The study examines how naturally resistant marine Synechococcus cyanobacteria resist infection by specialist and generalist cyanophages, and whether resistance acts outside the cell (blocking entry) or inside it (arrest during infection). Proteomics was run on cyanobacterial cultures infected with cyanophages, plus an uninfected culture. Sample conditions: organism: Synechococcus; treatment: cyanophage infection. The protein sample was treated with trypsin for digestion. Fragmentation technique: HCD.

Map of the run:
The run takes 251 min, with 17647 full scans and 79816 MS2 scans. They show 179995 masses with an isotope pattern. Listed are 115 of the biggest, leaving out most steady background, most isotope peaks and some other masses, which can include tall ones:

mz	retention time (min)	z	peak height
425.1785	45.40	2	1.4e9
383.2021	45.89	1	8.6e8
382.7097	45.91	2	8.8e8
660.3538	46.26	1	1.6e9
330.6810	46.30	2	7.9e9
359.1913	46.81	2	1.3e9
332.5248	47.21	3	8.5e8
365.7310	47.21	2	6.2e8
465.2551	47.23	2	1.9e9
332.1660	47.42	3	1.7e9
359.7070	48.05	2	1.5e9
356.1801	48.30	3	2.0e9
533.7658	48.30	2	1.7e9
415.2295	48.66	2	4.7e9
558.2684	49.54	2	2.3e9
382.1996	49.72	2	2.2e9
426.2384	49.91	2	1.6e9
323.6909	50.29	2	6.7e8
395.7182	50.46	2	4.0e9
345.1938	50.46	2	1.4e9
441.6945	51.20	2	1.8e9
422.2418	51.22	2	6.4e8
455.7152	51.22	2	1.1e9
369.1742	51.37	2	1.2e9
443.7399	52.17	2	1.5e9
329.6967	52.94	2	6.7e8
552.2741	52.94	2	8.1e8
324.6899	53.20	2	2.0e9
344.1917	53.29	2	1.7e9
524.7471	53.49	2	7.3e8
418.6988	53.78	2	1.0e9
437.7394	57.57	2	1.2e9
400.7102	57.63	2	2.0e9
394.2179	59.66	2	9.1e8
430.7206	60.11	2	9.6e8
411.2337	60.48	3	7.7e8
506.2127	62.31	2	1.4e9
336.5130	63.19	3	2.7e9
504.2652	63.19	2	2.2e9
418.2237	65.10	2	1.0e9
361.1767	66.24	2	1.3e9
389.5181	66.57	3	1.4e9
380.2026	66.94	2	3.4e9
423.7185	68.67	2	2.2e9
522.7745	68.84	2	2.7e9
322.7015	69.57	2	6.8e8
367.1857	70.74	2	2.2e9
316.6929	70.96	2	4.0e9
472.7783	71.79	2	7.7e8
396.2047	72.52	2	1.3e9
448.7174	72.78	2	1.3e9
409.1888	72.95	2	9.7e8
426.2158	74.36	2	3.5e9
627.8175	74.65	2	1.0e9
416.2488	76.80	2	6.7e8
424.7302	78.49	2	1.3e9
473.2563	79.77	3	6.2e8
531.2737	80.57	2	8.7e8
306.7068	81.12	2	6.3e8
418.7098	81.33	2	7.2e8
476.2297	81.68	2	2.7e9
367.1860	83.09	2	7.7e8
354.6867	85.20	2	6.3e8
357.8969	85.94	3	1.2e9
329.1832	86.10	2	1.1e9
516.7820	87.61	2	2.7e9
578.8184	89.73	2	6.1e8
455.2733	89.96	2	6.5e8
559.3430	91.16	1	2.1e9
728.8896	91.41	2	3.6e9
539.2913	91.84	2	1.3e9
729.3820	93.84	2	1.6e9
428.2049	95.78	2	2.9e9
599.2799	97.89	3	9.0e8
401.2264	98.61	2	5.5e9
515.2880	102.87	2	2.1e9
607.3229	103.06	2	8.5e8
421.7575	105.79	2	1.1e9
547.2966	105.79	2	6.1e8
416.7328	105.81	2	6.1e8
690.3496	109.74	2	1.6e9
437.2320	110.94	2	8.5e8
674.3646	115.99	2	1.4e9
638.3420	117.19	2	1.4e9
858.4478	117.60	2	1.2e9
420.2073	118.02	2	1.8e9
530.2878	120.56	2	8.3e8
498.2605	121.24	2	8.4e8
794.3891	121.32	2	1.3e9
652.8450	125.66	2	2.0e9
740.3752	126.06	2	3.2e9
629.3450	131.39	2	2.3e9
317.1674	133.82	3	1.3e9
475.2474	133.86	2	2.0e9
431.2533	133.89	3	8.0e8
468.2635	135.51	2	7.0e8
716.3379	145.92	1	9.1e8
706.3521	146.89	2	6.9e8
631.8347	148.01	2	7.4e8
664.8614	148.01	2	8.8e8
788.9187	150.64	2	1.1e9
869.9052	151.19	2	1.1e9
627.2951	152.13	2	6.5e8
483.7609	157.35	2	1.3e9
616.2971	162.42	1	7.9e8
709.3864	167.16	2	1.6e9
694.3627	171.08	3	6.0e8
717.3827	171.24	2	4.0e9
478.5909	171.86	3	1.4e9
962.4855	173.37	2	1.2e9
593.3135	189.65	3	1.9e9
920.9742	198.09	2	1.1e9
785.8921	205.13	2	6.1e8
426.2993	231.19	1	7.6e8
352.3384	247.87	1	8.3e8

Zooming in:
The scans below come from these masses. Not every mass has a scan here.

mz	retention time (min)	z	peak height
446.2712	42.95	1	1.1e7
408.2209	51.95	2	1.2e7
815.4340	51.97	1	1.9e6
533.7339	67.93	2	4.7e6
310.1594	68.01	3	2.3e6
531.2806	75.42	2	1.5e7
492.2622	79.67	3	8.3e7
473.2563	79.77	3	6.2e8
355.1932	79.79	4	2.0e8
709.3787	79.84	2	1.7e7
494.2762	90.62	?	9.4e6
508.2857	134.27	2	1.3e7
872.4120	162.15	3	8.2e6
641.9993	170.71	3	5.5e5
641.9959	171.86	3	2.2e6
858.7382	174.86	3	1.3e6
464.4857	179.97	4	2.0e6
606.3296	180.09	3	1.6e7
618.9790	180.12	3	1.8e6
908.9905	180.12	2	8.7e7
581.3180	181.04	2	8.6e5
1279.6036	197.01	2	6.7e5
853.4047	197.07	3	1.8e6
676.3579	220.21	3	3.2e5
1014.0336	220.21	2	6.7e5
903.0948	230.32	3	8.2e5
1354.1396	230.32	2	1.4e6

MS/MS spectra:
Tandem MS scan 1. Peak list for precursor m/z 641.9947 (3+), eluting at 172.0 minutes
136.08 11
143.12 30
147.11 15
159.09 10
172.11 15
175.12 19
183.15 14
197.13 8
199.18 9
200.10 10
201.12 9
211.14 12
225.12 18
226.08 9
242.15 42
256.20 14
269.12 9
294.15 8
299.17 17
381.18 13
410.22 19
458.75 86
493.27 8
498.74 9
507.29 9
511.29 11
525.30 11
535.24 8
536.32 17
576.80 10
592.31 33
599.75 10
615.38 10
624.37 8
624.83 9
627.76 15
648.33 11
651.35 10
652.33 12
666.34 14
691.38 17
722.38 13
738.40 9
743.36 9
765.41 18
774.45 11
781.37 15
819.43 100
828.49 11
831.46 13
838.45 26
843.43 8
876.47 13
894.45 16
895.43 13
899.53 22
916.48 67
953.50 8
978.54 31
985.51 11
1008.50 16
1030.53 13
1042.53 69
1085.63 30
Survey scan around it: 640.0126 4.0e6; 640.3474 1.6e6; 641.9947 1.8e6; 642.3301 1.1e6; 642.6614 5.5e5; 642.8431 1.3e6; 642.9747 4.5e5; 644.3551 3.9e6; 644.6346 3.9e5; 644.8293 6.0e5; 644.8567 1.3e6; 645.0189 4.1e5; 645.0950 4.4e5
Leading candidate: IPPADATVENPPADLFTR 0.99
Fragment annotation:
175.12 y1
183.15 a2
211.14 b2
381.18 internal PPAD
410.22 y7^2
458.75 y8^2
536.32 y4
648.33 b7-18
651.35 y5
666.34 b7
722.38 y6
765.41 b8
819.43 y7
894.45 b9
916.48 y8
1008.50 b10
1030.53 y9

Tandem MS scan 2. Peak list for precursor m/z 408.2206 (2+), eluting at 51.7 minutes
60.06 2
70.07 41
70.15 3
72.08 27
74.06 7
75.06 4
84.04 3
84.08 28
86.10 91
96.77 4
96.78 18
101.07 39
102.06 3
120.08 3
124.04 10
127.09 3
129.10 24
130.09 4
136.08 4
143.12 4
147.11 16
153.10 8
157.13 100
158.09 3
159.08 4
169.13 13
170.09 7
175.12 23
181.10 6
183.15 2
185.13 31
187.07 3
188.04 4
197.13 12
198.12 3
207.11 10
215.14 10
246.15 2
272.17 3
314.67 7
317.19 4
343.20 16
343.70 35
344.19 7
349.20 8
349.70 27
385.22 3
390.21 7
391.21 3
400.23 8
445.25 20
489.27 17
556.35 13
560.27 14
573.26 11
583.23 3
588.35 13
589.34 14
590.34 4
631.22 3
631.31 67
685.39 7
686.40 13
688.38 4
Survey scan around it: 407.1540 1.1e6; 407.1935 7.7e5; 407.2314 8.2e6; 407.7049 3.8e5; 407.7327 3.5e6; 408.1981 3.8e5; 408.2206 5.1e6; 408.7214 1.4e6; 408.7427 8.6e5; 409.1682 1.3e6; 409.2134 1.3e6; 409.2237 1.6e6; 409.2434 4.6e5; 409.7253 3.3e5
Leading candidate: AIADQAAR 0.99
Fragment annotation:
84.04 immonium Q-17
86.10 immonium L/I
101.07 immonium Q
157.13 a2
158.09 y1-17
175.12 y1
185.13 b2
246.15 y2
317.19 y3
445.25 y4
560.27 y5
631.31 y6

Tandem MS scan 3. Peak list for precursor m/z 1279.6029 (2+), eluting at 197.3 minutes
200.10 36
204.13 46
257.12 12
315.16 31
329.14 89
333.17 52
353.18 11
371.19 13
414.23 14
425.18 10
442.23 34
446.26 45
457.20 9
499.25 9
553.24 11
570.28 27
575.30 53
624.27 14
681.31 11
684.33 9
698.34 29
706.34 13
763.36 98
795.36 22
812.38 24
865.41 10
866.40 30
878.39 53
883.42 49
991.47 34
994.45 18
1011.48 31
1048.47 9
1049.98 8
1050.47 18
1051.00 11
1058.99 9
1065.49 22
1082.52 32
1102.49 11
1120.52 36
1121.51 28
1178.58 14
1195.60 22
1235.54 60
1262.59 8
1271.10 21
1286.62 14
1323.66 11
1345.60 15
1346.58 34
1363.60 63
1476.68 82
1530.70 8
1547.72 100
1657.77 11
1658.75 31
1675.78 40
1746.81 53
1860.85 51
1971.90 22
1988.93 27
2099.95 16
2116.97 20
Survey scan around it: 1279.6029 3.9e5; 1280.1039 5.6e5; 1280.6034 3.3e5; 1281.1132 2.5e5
Leading candidate: AQEIQQNAQALQDELDGMEIEGK 0.99
Fragment annotation:
200.10 b2
204.13 y2
257.12 internal QQ
315.16 y3-18
329.14 b3
333.17 y3
353.18 internal QEI-18
371.19 internal QEI
414.23 a4
442.23 b4
446.26 y4
499.25 internal QEIQ
570.28 b5
575.30 y5
681.31 b6-17
698.34 b6
706.34 y6
763.36 y7
795.36 b7-17
812.38 b7
865.41 b8-18
866.40 b8-17
878.39 y8
883.42 b8
991.47 y9
994.45 b9-17
1011.48 b9
1049.98 y19-18^2
1050.47 y19-17^2
1058.99 y19^2
1065.49 b10-17
1082.52 b10
1102.49 y10-18
1120.52 y10
1178.58 b11-17
1195.60 b11
1235.54 y11
1271.10 precursor-17^2
1323.66 b12
1346.58 y12-17
1363.60 y12
1476.68 y13
1530.70 y14-17
1547.72 y14
1657.77 y15-18
1658.75 y15-17
1675.78 y15
1746.81 y16
1860.85 y17
1971.90 y18-17
2099.95 y19-17
2116.97 y19

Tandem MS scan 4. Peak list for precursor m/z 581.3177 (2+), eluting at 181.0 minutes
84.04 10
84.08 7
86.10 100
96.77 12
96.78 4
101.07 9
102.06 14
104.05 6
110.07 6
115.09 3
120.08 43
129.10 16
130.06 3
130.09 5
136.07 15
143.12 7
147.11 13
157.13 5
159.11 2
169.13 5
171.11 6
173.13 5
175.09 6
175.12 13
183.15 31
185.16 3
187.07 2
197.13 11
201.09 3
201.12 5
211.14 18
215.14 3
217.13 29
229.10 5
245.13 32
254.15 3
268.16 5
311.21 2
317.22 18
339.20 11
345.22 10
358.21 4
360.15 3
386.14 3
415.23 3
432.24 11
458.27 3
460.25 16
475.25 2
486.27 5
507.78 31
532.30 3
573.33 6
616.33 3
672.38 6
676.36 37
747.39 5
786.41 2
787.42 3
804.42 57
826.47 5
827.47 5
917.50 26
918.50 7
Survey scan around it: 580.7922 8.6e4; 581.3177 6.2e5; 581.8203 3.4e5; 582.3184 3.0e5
Leading candidate: FPIGAPFN[Deamidated]GLK 0.90; alternatively FPLGAPFN[Deamidated]GLK 0.05
I/L variants: identical fragment masses.
Fragment annotation for the leading candidate:
84.08 immonium K-17
86.10 immonium L/I
120.08 immonium F
129.10 y1-18
130.09 y1-17
143.12 internal IG-28
147.11 y1
171.11 internal IG
183.15 internal PI-28
211.14 internal PI
217.13 a2
245.13 b2
268.16 internal PIG
317.22 y3
339.20 internal PIGA
358.21 b3
360.15 internal PFN[Deamidated]
415.23 b4
432.24 y4
458.27 a5
486.27 b5
507.78 y10^2
676.36 y6
747.39 y7
804.42 y8
917.50 y9

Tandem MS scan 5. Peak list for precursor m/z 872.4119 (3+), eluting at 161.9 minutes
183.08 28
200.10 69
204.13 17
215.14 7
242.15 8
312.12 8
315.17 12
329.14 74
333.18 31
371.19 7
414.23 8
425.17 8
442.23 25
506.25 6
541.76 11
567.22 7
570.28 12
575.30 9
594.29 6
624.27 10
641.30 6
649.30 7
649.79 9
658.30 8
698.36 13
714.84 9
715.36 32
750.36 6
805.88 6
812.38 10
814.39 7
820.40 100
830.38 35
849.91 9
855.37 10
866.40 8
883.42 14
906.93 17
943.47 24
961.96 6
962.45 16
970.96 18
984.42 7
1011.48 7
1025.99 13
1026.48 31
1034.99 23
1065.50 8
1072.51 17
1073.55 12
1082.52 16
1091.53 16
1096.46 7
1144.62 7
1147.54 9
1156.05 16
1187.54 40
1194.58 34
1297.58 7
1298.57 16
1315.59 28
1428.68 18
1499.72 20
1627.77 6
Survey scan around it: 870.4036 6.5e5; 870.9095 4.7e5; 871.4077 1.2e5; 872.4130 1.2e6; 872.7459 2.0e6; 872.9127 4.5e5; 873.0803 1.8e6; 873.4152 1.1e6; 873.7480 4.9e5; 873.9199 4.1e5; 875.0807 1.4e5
Leading candidate: not identified

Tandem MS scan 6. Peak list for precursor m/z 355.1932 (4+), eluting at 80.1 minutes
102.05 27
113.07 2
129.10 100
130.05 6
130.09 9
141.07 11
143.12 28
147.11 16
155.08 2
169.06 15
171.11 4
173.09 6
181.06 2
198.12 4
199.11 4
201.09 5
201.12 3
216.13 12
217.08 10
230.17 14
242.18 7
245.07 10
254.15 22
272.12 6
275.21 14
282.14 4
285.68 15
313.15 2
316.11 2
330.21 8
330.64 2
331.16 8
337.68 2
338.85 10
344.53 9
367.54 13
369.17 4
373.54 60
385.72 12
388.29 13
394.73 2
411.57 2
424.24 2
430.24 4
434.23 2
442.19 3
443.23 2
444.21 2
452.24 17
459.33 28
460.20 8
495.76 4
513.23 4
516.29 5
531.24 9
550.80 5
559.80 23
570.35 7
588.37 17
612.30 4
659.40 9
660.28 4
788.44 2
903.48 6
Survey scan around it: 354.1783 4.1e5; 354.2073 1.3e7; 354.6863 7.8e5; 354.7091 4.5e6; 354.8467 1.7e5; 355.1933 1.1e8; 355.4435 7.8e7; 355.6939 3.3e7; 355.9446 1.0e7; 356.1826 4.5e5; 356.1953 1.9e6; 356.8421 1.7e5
Leading candidate: EGISKDEAEALKK 0.99
Fragment annotation:
102.05 a1
129.10 y1-18
130.09 y1-17
143.12 internal GI-28
147.11 y1
169.06 b2-18
171.11 internal GI
173.09 internal EA-28
198.12 internal SK-18
201.09 internal EA
201.12 internal IS
216.13 internal SK
217.08 internal DE-28
230.17 y4^2
242.18 internal LK
245.07 internal DE
272.12 internal AEA
275.21 y2
282.14 b3-18
285.68 y5-18^2
313.15 internal SKD-18
316.11 internal DEA
330.21 y6^2
331.16 internal SKD
344.53 y9^3
369.17 b4-18
373.54 y10^3
385.72 y7-18^2
388.29 y3
394.73 y7^2
430.24 y12^3
443.23 y8-18^2
444.21 internal KDEA
452.24 y8^2
459.33 y4
460.20 internal SKDE
516.29 y9^2
550.80 y10-18^2
559.80 y10^2
570.35 y5-18
588.37 y5
612.30 b6-18
659.40 y6
788.44 y7
903.48 y8

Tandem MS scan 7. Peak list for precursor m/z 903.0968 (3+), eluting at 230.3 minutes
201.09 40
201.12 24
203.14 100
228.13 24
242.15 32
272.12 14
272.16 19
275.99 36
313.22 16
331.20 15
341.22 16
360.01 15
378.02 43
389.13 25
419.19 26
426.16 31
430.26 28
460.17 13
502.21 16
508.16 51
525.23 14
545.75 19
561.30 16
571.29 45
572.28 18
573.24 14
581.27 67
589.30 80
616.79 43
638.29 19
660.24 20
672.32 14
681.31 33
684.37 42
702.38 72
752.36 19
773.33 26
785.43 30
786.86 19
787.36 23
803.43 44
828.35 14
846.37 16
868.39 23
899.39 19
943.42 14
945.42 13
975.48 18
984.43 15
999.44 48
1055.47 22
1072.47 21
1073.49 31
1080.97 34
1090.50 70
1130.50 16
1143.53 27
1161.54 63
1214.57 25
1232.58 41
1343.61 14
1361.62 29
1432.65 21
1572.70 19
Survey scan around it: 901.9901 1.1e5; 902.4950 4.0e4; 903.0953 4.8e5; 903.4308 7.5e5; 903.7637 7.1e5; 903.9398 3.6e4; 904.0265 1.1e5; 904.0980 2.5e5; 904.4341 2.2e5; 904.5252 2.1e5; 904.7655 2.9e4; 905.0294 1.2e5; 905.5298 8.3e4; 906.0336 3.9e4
Leading candidate: TVAM[Oxidation]GLLTGDDAAEAGTYFDYVVGALA 0.99
Fragment annotation:
201.09 internal AE
201.12 b2
203.14 y2
228.13 internal VGA
242.15 internal GAL
272.12 internal AAE
272.16 b3
331.20 y4
341.22 internal VGAL
389.13 internal TGDD
419.19 b4
426.16 internal YFD
430.26 y5
525.23 internal FDYV
561.30 a6
571.29 b6-18
589.30 b6
684.37 b7-18
702.38 b7
785.43 b8-18
803.43 b8
975.48 b10
1090.50 b11
1143.53 b12-18
1161.54 b12
1214.57 b13-18
1232.58 b13
1343.61 b14-18
1361.62 b14
1432.65 b15
1572.70 b17-18

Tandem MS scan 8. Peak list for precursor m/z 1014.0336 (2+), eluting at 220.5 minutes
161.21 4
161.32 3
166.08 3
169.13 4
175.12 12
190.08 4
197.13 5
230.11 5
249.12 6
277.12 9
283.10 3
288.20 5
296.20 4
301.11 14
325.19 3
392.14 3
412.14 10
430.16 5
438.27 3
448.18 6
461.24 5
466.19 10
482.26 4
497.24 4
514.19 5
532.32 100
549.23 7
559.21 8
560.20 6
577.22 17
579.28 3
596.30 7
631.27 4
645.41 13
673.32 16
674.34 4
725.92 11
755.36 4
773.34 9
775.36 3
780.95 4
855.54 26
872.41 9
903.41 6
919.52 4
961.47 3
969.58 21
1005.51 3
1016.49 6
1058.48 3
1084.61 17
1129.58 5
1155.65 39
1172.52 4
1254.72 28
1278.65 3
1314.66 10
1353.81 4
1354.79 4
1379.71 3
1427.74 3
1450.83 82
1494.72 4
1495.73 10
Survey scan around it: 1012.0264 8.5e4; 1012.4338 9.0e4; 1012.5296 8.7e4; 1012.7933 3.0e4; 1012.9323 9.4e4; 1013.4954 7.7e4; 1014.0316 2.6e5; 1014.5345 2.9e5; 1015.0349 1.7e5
Leading candidate: FEN[Deamidated]GQPVVADNPIIPFIR 0.95
Fragment annotation:
169.13 internal PV-28
175.12 y1
197.13 internal PV
249.12 a2
277.12 b2
288.20 y2
296.20 internal PVV
301.11 internal N[Deamidated]GQ
325.19 internal QPV
392.14 b3
430.16 internal EN[Deamidated]GQ
438.27 internal NPII
482.26 internal PVVAD
532.32 y4
549.23 a5
559.21 b5-18
560.20 b5-17
577.22 b5
596.30 internal PVVADN
645.41 y5
725.92 y13^2
773.34 b7
780.95 y14-18^2
855.54 y7
872.41 b8
969.58 y8
1005.51 precursor-17^2
1058.48 b10
1084.61 y9
1155.65 y10
1172.52 b11
1254.72 y11
1450.83 y13
1495.73 b14

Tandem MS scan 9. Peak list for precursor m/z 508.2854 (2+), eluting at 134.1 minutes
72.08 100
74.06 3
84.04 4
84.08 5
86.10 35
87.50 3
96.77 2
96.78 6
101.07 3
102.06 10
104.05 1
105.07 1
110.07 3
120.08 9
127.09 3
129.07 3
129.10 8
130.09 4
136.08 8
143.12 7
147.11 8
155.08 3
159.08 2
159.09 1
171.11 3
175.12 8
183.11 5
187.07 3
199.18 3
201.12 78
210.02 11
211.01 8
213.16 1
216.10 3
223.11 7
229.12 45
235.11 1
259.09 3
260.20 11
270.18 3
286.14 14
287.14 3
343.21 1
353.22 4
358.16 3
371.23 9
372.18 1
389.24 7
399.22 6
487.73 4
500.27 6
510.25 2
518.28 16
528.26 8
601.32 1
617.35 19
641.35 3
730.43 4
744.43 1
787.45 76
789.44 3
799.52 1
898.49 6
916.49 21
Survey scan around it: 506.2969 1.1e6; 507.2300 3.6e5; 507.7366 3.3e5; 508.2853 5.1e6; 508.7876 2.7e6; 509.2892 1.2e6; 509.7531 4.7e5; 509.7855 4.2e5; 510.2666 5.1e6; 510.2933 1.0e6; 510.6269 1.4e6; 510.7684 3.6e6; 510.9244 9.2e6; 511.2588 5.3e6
Leading candidate: VEGLVEELK 0.99
Fragment annotation:
72.08 immonium V
84.04 immonium E-18
84.08 immonium K-17
86.10 immonium L/I
102.06 immonium E
129.10 y1-18
130.09 y1-17
143.12 internal GL-28
147.11 y1
159.08 internal EG-28
171.11 internal GL
187.07 internal EG
201.12 a2
213.16 internal LV
229.12 b2
259.09 internal EE
260.20 y2
270.18 internal GLV
286.14 b3
358.16 internal VEE
371.23 y3-18
372.18 internal EEL
389.24 y3
399.22 b4
500.27 y4-18
518.28 y4
617.35 y5
730.43 y6
787.45 y7
898.49 y8-18
916.49 y8

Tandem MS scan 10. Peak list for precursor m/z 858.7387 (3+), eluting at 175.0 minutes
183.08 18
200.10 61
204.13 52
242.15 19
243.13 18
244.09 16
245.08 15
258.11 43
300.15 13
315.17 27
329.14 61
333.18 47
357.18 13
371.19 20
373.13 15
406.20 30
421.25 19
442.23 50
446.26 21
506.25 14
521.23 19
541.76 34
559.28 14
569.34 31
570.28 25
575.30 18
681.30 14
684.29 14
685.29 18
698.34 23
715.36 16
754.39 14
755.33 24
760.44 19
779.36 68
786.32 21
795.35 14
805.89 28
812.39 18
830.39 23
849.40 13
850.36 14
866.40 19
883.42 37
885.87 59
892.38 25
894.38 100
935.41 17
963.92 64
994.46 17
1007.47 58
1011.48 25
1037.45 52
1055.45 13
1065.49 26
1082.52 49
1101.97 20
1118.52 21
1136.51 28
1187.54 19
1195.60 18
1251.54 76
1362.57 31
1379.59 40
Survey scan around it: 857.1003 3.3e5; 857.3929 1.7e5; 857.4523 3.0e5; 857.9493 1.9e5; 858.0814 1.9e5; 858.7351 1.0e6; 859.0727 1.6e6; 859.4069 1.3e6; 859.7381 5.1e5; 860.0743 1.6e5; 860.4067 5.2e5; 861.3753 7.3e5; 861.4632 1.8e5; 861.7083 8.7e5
Relative to scan 3, this peptide measures about 16.00 Da heavier. The peaks in common include that scan's b8, b9, b10, b11, y2, y3, y4 and y5. Moved by the same mass: that scan's y7 to 779.36, y8 to 894.38, y9 to 1007.47, y10 to 1136.51, y11 to 1251.54.
Leading candidate: AQEIQQNAQALQDELDGM[Oxidation]EIEGK 0.99
Fragment annotation:
183.08 b2-17
200.10 b2
204.13 y2
242.15 internal IQ
243.13 internal EI
244.09 internal QD
245.08 internal DE
258.11 internal QE
300.15 internal IEG
315.17 y3-18
329.14 b3
333.18 y3
357.18 internal LQD
371.19 internal QEI
373.13 internal QDE
442.23 b4
446.26 y4
575.30 y5
698.34 b6
715.36 y7-64
779.36 y7
812.39 b7
830.39 y8-64
866.40 b8-17
883.42 b8
894.38 y8
994.46 b9-17
1007.47 y9
1011.48 b9
1065.49 b10-17
1082.52 b10
1136.51 y10
1187.54 y11-64
1195.60 b11
1251.54 y11
1362.57 y12-17
1379.59 y12

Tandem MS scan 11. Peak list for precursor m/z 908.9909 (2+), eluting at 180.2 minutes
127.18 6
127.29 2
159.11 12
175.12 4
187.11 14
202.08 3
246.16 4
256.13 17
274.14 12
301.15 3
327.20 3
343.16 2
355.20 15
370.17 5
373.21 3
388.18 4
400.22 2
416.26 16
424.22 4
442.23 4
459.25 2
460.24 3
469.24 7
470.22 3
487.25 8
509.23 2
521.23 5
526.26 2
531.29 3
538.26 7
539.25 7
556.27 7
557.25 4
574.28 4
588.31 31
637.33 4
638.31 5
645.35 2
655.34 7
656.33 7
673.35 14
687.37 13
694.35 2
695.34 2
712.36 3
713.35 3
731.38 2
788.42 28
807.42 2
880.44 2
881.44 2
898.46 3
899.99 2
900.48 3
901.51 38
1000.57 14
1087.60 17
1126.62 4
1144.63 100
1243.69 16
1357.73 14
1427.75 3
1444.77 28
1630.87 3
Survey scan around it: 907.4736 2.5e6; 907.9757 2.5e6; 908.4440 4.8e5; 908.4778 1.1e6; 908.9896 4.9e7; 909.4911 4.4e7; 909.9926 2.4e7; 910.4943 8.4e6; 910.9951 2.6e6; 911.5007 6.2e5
Leading candidate: SVSVSNVGSVLTVGDGIAR 0.99
Fragment annotation:
159.11 a2
175.12 y1
187.11 b2
202.08 internal SN
246.16 y2
256.13 b3-18
274.14 b3
301.15 internal VSN
343.16 internal GDGI
355.20 b4-18
373.21 b4
388.18 internal SVSN
400.22 internal VSNV
416.26 y4
442.23 b5-18
460.24 b5
531.29 y5
556.27 b6-18
557.25 b6-17
574.28 b6
588.31 y6
645.35 a7
655.34 b7-18
656.33 b7-17
673.35 b7
687.37 y7
712.36 b8-18
788.42 y8
807.42 y17-17^2
898.46 b10-18
899.99 precursor-18^2
900.48 precursor-18^2 iso1
901.51 y9
1000.57 y10
1087.60 y11
1126.62 y12-18
1144.63 y12
1243.69 y13
1357.73 y14
1427.75 y15-17
1444.77 y15
1630.87 y17

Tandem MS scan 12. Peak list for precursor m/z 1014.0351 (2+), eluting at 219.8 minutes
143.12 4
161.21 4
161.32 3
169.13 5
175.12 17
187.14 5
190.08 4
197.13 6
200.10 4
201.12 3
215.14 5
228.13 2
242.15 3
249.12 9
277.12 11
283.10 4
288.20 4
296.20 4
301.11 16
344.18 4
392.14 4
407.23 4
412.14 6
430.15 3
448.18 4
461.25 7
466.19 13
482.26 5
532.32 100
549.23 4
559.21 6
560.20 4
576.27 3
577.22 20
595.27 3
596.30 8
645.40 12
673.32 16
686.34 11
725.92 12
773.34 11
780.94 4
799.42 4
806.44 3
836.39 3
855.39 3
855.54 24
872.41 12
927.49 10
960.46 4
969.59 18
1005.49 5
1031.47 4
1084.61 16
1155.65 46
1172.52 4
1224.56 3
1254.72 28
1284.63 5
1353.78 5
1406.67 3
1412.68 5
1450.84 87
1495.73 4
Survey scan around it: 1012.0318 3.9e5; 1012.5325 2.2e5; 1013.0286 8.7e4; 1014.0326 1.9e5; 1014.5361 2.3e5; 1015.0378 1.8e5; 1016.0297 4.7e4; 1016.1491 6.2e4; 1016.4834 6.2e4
Same precursor as scan 8. The peaks in common include scan 8's y5, y7, y8, y9, y10, y11, y13 and y13^2.
Leading candidate: FEN[Deamidated]GQPVVADNPIIPFIR 0.95
Fragment annotation:
169.13 internal PV-28
175.12 y1
197.13 internal PV
249.12 a2
277.12 b2
288.20 y2
296.20 internal PVV
301.11 internal N[Deamidated]GQ
392.14 b3
430.15 internal EN[Deamidated]GQ
482.26 internal PVVAD
532.32 y4
549.23 a5
559.21 b5-18
560.20 b5-17
577.22 b5
596.30 internal PVVADN
645.40 y5
725.92 y13^2
773.34 b7
780.94 y14-18^2
855.39 b8-17
855.54 y7
872.41 b8
969.59 y8
1084.61 y9
1155.65 y10
1172.52 b11
1254.72 y11
1353.78 y12
1450.84 y13
1495.73 b14

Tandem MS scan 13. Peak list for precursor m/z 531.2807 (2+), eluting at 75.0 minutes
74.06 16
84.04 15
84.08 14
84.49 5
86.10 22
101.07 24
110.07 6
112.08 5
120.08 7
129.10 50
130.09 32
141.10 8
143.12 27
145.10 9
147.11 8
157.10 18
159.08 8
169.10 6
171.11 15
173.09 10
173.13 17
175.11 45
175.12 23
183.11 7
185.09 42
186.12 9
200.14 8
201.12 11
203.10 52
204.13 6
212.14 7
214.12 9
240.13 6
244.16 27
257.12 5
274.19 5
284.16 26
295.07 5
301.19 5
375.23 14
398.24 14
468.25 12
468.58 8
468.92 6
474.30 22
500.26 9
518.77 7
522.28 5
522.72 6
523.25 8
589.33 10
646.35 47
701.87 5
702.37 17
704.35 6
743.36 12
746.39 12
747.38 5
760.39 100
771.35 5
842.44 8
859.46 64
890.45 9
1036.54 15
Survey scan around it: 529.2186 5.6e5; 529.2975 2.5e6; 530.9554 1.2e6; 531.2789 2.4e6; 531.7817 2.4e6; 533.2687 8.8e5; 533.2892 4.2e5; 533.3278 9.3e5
Leading candidate: TTVNGDVTVR 0.99
Fragment annotation:
74.06 a1
173.13 internal TV-28
175.11 a2
175.12 y1
183.11 internal TV-18
185.09 b2-18
186.12 internal VN-28
201.12 internal TV
203.10 b2
214.12 internal VN
274.19 y2
284.16 b3-18
375.23 y3
474.30 y4
522.28 precursor-18^2
589.33 y5
646.35 y6
743.36 y7-17
760.39 y7
771.35 b8-17
842.44 y8-17
859.46 y8

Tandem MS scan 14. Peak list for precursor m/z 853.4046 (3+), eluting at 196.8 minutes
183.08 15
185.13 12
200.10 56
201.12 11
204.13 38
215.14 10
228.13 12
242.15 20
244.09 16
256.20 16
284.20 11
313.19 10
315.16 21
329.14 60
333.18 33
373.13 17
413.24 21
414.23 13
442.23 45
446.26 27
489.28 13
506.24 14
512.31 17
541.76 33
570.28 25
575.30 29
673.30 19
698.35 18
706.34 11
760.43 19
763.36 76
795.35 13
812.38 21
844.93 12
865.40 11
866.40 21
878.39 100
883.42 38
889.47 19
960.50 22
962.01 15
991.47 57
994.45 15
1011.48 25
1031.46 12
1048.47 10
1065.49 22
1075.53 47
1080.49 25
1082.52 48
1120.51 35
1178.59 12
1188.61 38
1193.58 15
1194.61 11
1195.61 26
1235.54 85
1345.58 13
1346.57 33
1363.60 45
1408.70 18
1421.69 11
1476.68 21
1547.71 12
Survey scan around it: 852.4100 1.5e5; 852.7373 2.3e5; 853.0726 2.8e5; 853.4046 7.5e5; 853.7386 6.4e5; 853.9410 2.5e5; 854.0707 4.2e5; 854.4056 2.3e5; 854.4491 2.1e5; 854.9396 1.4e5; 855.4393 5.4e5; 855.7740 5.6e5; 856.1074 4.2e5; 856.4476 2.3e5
The same neutral mass as scan 3, at another charge. Recurring here: scan 3's y7, y8, y9, y10, y11, y12, y13 and y14.
Leading candidate: AQEIQQNAQALQDELDGMEIEGK 0.99
Fragment annotation:
183.08 b2-17
185.13 internal AL
200.10 b2
204.13 y2
242.15 internal IQ
244.09 internal QD
313.19 internal QAL
315.16 y3-18
329.14 b3
333.18 y3
373.13 internal QDE
414.23 a4
442.23 b4
446.26 y4
570.28 b5
575.30 y5
673.30 y12-18^2
698.35 b6
706.34 y6
763.36 y7
795.35 b7-17
812.38 b7
865.40 b8-18
866.40 b8-17
878.39 y8
883.42 b8
991.47 y9
994.45 b9-17
1011.48 b9
1065.49 b10-17
1082.52 b10
1120.51 y10
1195.61 b11
1235.54 y11
1345.58 y12-18
1346.57 y12-17
1363.60 y12
1476.68 y13
1547.71 y14

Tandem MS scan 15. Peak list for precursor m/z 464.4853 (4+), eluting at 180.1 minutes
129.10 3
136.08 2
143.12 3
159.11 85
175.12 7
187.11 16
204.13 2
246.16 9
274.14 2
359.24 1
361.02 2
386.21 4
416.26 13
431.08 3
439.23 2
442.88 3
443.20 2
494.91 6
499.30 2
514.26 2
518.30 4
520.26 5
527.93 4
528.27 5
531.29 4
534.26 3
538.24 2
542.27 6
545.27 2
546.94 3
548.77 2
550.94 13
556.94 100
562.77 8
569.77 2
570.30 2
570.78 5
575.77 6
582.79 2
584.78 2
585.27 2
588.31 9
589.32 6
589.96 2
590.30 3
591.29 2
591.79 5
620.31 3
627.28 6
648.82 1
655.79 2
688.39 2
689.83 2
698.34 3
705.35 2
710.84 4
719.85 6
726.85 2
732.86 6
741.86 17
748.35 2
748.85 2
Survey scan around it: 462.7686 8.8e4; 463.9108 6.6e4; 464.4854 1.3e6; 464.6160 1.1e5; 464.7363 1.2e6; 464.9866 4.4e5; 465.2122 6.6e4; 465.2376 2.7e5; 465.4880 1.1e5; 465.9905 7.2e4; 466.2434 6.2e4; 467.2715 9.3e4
Leading candidate: none found

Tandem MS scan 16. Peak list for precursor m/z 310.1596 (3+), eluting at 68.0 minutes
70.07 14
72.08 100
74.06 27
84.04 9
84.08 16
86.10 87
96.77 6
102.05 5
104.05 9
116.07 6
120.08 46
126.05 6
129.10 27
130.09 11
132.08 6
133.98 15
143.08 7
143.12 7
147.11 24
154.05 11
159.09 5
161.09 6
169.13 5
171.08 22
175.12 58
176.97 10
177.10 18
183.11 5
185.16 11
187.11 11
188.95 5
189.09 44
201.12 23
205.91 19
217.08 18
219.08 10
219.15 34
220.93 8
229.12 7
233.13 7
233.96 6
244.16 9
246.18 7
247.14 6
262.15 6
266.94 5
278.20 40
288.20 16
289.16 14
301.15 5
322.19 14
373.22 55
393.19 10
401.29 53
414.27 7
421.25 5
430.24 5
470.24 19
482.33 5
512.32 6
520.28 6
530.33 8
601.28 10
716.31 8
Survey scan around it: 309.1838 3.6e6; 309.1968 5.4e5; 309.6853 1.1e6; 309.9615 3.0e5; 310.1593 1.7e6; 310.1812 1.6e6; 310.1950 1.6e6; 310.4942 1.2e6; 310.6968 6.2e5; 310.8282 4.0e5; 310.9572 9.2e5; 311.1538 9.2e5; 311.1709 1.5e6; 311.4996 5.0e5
Leading candidate: VLDMGTHR 0.98
Fragment annotation:
72.08 immonium V
74.06 immonium T
86.10 immonium L/I
104.05 immonium M
175.12 y1
185.16 a2
301.15 y5^2
470.24 y4
601.28 y5
716.31 y6

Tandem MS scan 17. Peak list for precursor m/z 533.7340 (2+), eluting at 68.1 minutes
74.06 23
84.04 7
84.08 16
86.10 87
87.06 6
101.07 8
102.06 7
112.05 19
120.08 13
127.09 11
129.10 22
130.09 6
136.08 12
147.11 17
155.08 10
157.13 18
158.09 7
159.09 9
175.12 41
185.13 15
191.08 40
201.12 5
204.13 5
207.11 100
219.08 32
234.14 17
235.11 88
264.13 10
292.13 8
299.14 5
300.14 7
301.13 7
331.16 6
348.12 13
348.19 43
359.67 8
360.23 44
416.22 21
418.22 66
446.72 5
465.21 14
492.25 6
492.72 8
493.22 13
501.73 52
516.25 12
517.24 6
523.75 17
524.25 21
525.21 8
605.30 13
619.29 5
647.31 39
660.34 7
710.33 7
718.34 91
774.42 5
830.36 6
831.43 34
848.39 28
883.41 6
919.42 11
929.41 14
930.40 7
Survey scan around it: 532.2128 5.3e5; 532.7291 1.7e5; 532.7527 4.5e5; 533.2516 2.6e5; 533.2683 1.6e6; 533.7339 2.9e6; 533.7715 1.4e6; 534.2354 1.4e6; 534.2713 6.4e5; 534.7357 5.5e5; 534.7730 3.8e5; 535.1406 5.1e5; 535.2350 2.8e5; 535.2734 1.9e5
Leading candidate: M[Oxidation]AENAWNSK 0.99
Fragment annotation:
84.04 immonium E-18
84.08 immonium K-17
87.06 immonium N
102.06 immonium E
129.10 y1-18
130.09 y1-17
147.11 y1
155.08 b2-64
159.09 immonium W
191.08 a2
219.08 b2
234.14 y2
331.16 y3-17
348.12 b3
348.19 y3
501.73 precursor-64^2
516.25 y4-18
517.24 y4-17
605.30 y5
848.39 y7
919.42 y8

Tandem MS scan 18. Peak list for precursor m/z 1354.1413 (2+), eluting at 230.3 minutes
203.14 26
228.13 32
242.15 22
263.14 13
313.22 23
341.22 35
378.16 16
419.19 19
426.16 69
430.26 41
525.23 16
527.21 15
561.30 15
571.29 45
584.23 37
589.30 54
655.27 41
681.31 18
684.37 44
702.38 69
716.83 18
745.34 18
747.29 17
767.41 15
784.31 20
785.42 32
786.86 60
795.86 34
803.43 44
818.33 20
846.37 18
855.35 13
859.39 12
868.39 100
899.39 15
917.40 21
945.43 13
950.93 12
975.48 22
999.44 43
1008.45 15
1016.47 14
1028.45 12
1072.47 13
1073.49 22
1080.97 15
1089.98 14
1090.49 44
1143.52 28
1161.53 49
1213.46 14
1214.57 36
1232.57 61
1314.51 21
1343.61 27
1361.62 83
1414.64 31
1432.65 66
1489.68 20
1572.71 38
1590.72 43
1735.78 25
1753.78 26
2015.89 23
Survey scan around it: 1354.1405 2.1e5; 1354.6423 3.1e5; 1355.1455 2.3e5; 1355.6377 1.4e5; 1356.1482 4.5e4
Same neutral mass as scan 7, in a different charge state and at about the same time. Recurring here: that scan's b8, b10, b12, b13, b14, b15, y2 and y5.
Leading candidate: TVAM[Oxidation]GLLTGDDAAEAGTYFDYVVGALA 0.99
Fragment annotation:
203.14 y2
228.13 internal VGA
242.15 internal GAL
263.14 internal YV
341.22 internal VGAL
378.16 internal DYV
419.19 b4
426.16 internal YFD
430.26 y5
525.23 internal FDYV
527.21 internal TYFD
561.30 a6
571.29 b6-18
589.30 b6
684.37 b7-18
702.38 b7
785.42 b8-18
803.43 b8
975.48 b10
1143.52 b12-18
1161.53 b12
1214.57 b13-18
1232.57 b13
1343.61 b14-18
1361.62 b14
1414.64 b15-18
1432.65 b15
1489.68 b16
1572.71 b17-18
1590.72 b17
1735.78 b18-18
1753.78 b18
2015.89 b20

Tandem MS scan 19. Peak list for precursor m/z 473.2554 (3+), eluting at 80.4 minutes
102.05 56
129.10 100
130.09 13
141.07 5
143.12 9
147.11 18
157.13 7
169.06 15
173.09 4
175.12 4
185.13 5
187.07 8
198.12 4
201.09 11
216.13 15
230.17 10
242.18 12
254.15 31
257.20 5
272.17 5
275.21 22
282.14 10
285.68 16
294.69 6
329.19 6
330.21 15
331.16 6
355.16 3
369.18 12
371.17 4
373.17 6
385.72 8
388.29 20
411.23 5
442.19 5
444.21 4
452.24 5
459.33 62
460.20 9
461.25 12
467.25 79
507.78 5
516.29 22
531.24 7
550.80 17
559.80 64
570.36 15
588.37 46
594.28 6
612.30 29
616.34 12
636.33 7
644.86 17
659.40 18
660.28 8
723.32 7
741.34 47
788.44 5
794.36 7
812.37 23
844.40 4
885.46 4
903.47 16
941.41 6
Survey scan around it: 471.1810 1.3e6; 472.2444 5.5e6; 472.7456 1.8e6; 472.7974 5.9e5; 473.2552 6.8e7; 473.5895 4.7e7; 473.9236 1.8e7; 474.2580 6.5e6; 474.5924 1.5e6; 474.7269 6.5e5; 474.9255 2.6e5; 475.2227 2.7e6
Same neutral mass as scan 6, at another charge and at about the same time. The peaks in common include scan 6's y5, y6, y6^2, y7, y8, y8^2, y9^2 and y10^2.
Leading candidate: EGISKDEAEALKK 0.99
Fragment annotation:
102.05 a1
129.10 y1-18
130.09 y1-17
147.11 y1
157.13 internal AL-28
169.06 b2-18
173.09 internal EA-28
185.13 internal AL
187.07 b2
198.12 internal SK-18
201.09 internal EA
216.13 internal SK
230.17 y4^2
242.18 internal LK
257.20 y2-18
275.21 y2
282.14 b3-18
285.68 y5-18^2
294.69 y5^2
330.21 y6^2
331.16 internal SKD
355.16 internal KDE-18
369.18 b4-18
371.17 b7-18^2
373.17 internal KDE
385.72 y7-18^2
388.29 y3
411.23 y11^3
444.21 internal KDEA
452.24 y8^2
459.33 y4
460.20 internal SKDE
467.25 precursor-18^3
507.78 y9-17^2
516.29 y9^2
550.80 y10-18^2
559.80 y10^2
570.36 y5-18
588.37 y5
612.30 b6-18
616.34 y11^2
636.33 b12^2
644.86 y12^2
659.40 y6
741.34 b7-18
788.44 y7
812.37 b8-18
885.46 y8-18
903.47 y8
941.41 b9-18

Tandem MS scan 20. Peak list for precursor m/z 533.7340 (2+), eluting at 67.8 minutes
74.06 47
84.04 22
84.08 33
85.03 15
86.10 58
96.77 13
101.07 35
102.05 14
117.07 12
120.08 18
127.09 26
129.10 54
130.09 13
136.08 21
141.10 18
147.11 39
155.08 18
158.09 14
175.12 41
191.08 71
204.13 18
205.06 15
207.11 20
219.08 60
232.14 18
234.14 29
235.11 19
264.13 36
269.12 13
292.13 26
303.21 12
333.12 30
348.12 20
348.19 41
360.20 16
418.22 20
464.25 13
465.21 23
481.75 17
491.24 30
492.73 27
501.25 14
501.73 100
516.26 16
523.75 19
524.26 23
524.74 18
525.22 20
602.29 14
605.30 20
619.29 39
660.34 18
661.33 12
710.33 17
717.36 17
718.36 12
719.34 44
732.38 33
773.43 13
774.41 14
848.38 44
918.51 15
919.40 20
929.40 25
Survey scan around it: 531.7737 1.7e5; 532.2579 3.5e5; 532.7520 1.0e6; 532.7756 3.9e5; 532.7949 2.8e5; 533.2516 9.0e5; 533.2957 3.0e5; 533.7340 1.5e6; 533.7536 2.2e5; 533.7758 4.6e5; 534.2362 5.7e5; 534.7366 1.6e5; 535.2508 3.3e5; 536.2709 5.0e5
The same precursor as scan 17 and at about the same time. The peaks in common include scan 17's b2, b3, y1, y2, y3, y5 and y7.
Leading candidate: M[Oxidation]AENAWNSK 0.99
Fragment annotation:
84.04 immonium E-18
84.08 immonium K-17
102.05 immonium E
129.10 y1-18
130.09 y1-17
147.11 y1
155.08 b2-64
191.08 a2
219.08 b2
234.14 y2
348.12 b3
348.19 y3
501.73 precursor-64^2
516.26 y4-18
525.22 precursor-17^2
605.30 y5
719.34 y6
848.38 y7
Probable second peptide in the scan: M[Oxidation]GQIQMQGR (2+), giving y1 175.12, b2 205.06, y2 232.14, b3 333.12, y3 360.20, y4 491.24, y5 619.29, y6 732.38

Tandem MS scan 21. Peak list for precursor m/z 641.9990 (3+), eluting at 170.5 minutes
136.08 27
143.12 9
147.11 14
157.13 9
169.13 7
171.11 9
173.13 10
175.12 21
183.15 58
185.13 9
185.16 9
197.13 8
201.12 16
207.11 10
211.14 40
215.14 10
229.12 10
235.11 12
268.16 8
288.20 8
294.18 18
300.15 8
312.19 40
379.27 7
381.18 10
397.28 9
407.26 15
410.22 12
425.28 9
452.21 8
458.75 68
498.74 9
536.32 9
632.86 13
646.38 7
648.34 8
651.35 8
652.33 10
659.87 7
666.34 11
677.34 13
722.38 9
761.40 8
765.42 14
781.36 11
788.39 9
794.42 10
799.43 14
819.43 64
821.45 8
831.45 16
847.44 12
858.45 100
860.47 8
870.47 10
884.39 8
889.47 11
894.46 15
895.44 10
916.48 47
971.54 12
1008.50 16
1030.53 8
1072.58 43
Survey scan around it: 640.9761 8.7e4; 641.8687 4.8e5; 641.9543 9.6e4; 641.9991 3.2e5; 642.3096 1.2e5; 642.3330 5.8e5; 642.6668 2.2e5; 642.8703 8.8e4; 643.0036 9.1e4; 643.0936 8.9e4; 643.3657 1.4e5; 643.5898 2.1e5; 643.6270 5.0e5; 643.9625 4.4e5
The same precursor as scan 1. Recurring here: that scan's y4, y5, y6, y7, y7^2, y8, y8^2 and y9.
Leading candidate: IPPADATVENPPADLFTR 0.99
Fragment annotation:
175.12 y1
183.15 a2
211.14 b2
300.15 internal ADL
381.18 internal PPAD
410.22 y7^2
452.21 internal PPADA
458.75 y8^2
536.32 y4
648.34 b7-18
651.35 y5
666.34 b7
722.38 y6
765.42 b8
819.43 y7
916.48 y8
1008.50 b10
1030.53 y9

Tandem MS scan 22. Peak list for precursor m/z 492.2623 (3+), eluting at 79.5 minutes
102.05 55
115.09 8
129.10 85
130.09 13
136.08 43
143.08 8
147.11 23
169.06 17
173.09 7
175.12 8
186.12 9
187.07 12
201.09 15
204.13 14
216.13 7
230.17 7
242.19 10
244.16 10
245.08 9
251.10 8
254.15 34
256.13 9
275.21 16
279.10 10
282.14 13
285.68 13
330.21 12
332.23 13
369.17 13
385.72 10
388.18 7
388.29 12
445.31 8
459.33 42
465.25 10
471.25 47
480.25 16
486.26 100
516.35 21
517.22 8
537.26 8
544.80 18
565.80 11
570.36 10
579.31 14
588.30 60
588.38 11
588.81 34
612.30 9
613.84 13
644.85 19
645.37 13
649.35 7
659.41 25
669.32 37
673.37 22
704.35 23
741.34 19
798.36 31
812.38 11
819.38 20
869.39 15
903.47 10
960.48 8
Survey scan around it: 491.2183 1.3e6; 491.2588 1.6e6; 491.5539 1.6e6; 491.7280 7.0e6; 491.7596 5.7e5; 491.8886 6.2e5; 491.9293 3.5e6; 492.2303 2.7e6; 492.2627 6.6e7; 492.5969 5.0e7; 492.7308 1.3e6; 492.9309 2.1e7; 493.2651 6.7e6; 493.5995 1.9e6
Against scan 19, the neutral mass is about 57.02 Da heavier. Recurring here: scan 19's y1, y2, y3, y4, y4^2, y6, y6^2 and y8. Shifted by that mass, divided by the ion's charge: that scan's y9^2 to 544.80, y11^2 to 644.85, y12^2 to 673.37.
Leading candidate: EGISK[Carbamidomethyl]DEAEALKK 0.70; alternatively EGISKDE[Carbamidomethyl]AEALKK 0.10; alternatively EGISKD[Carbamidomethyl]EAEALKK 0.10
Positional isomers that this scan does not fully resolve.
Fragment annotation for the leading candidate:
102.05 a1
129.10 y1-18
130.09 y1-17
147.11 y1
169.06 b2-18
173.09 internal EA-28
187.07 b2
201.09 internal EA
230.17 y4^2
242.19 internal LK
245.08 internal DE
275.21 y2
282.14 b3-18
285.68 y5-18^2
330.21 y6^2
369.17 b4-18
385.72 y7-18^2
388.18 internal SK[Carbamidomethyl]D
388.29 y3
459.33 y4
486.26 precursor-18^3
517.22 internal SK[Carbamidomethyl]DE
544.80 y9^2
570.36 y5-18
579.31 y10-18^2
644.85 y11^2
659.41 y6
669.32 b6-18
673.37 y12^2
798.36 b7-18
869.39 b8-18
903.47 y8

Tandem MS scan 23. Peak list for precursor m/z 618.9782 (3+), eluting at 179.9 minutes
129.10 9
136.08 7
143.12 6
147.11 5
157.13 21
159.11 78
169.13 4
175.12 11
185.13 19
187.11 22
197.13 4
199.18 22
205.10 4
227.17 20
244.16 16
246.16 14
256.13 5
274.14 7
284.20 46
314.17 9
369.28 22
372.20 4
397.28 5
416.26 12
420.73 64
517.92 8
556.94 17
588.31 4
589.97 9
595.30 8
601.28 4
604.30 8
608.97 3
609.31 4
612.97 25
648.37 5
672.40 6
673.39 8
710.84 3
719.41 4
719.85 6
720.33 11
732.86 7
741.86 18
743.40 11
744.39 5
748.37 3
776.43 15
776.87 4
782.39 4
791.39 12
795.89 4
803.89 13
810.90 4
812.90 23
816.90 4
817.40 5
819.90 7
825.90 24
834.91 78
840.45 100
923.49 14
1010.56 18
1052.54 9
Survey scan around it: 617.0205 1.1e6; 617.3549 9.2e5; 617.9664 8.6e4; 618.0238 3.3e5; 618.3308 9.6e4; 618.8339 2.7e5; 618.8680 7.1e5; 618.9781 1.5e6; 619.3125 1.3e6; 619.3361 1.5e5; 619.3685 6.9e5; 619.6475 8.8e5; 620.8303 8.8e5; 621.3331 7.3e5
Leading candidate: SVSVSNVGSVLTVGDGIAR, carrying a calcium ion in place of two protons (+37.947 Da) at an undetermined site 0.40
Fragment annotation:
159.11 a2
175.12 y1
187.11 b2
246.16 y2
256.13 b3-18
274.14 b3
416.26 y4
556.94 y17^3
589.97 y18^3
612.97 precursor-18^3
732.86 y15-18^2
741.86 y15^2
782.39 y16-18^2
791.39 y16^2
817.40 b9
825.90 y17-18^2
834.91 y17^2

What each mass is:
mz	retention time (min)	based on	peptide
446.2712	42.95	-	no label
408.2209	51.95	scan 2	AIADQAAR
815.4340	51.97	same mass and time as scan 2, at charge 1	AIADQAAR
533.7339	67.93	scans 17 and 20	M[Oxidation]AENAWNSK
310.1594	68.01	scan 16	VLDMGTHR
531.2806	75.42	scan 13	TTVNGDVTVR
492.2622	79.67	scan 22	EGISK[Carbamidomethyl]DEAEALKK (site uncertain)
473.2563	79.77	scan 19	EGISKDEAEALKK
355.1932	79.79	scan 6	EGISKDEAEALKK
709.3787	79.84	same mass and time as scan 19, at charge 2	EGISKDEAEALKK
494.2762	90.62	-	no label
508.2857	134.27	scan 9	VEGLVEELK
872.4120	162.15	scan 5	no label
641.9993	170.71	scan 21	IPPADATVENPPADLFTR
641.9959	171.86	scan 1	IPPADATVENPPADLFTR
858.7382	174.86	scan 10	AQEIQQNAQALQDELDGM[Oxidation]EIEGK
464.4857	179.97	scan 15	no label
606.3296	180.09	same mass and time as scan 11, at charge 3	SVSVSNVGSVLTVGDGIAR
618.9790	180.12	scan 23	SVSVSNVGSVLTVGDGIAR + a calcium ion in place of two protons (+37.947 Da) (site open) (only a guess)
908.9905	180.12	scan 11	SVSVSNVGSVLTVGDGIAR
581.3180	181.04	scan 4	FPIGAPFN[Deamidated]GLK
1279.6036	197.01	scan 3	AQEIQQNAQALQDELDGMEIEGK
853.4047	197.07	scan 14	AQEIQQNAQALQDELDGMEIEGK
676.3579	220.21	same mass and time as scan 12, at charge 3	FEN[Deamidated]GQPVVADNPIIPFIR
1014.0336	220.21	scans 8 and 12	FEN[Deamidated]GQPVVADNPIIPFIR
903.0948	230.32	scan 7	TVAM[Oxidation]GLLTGDDAAEAGTYFDYVVGALA
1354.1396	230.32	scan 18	TVAM[Oxidation]GLLTGDDAAEAGTYFDYVVGALA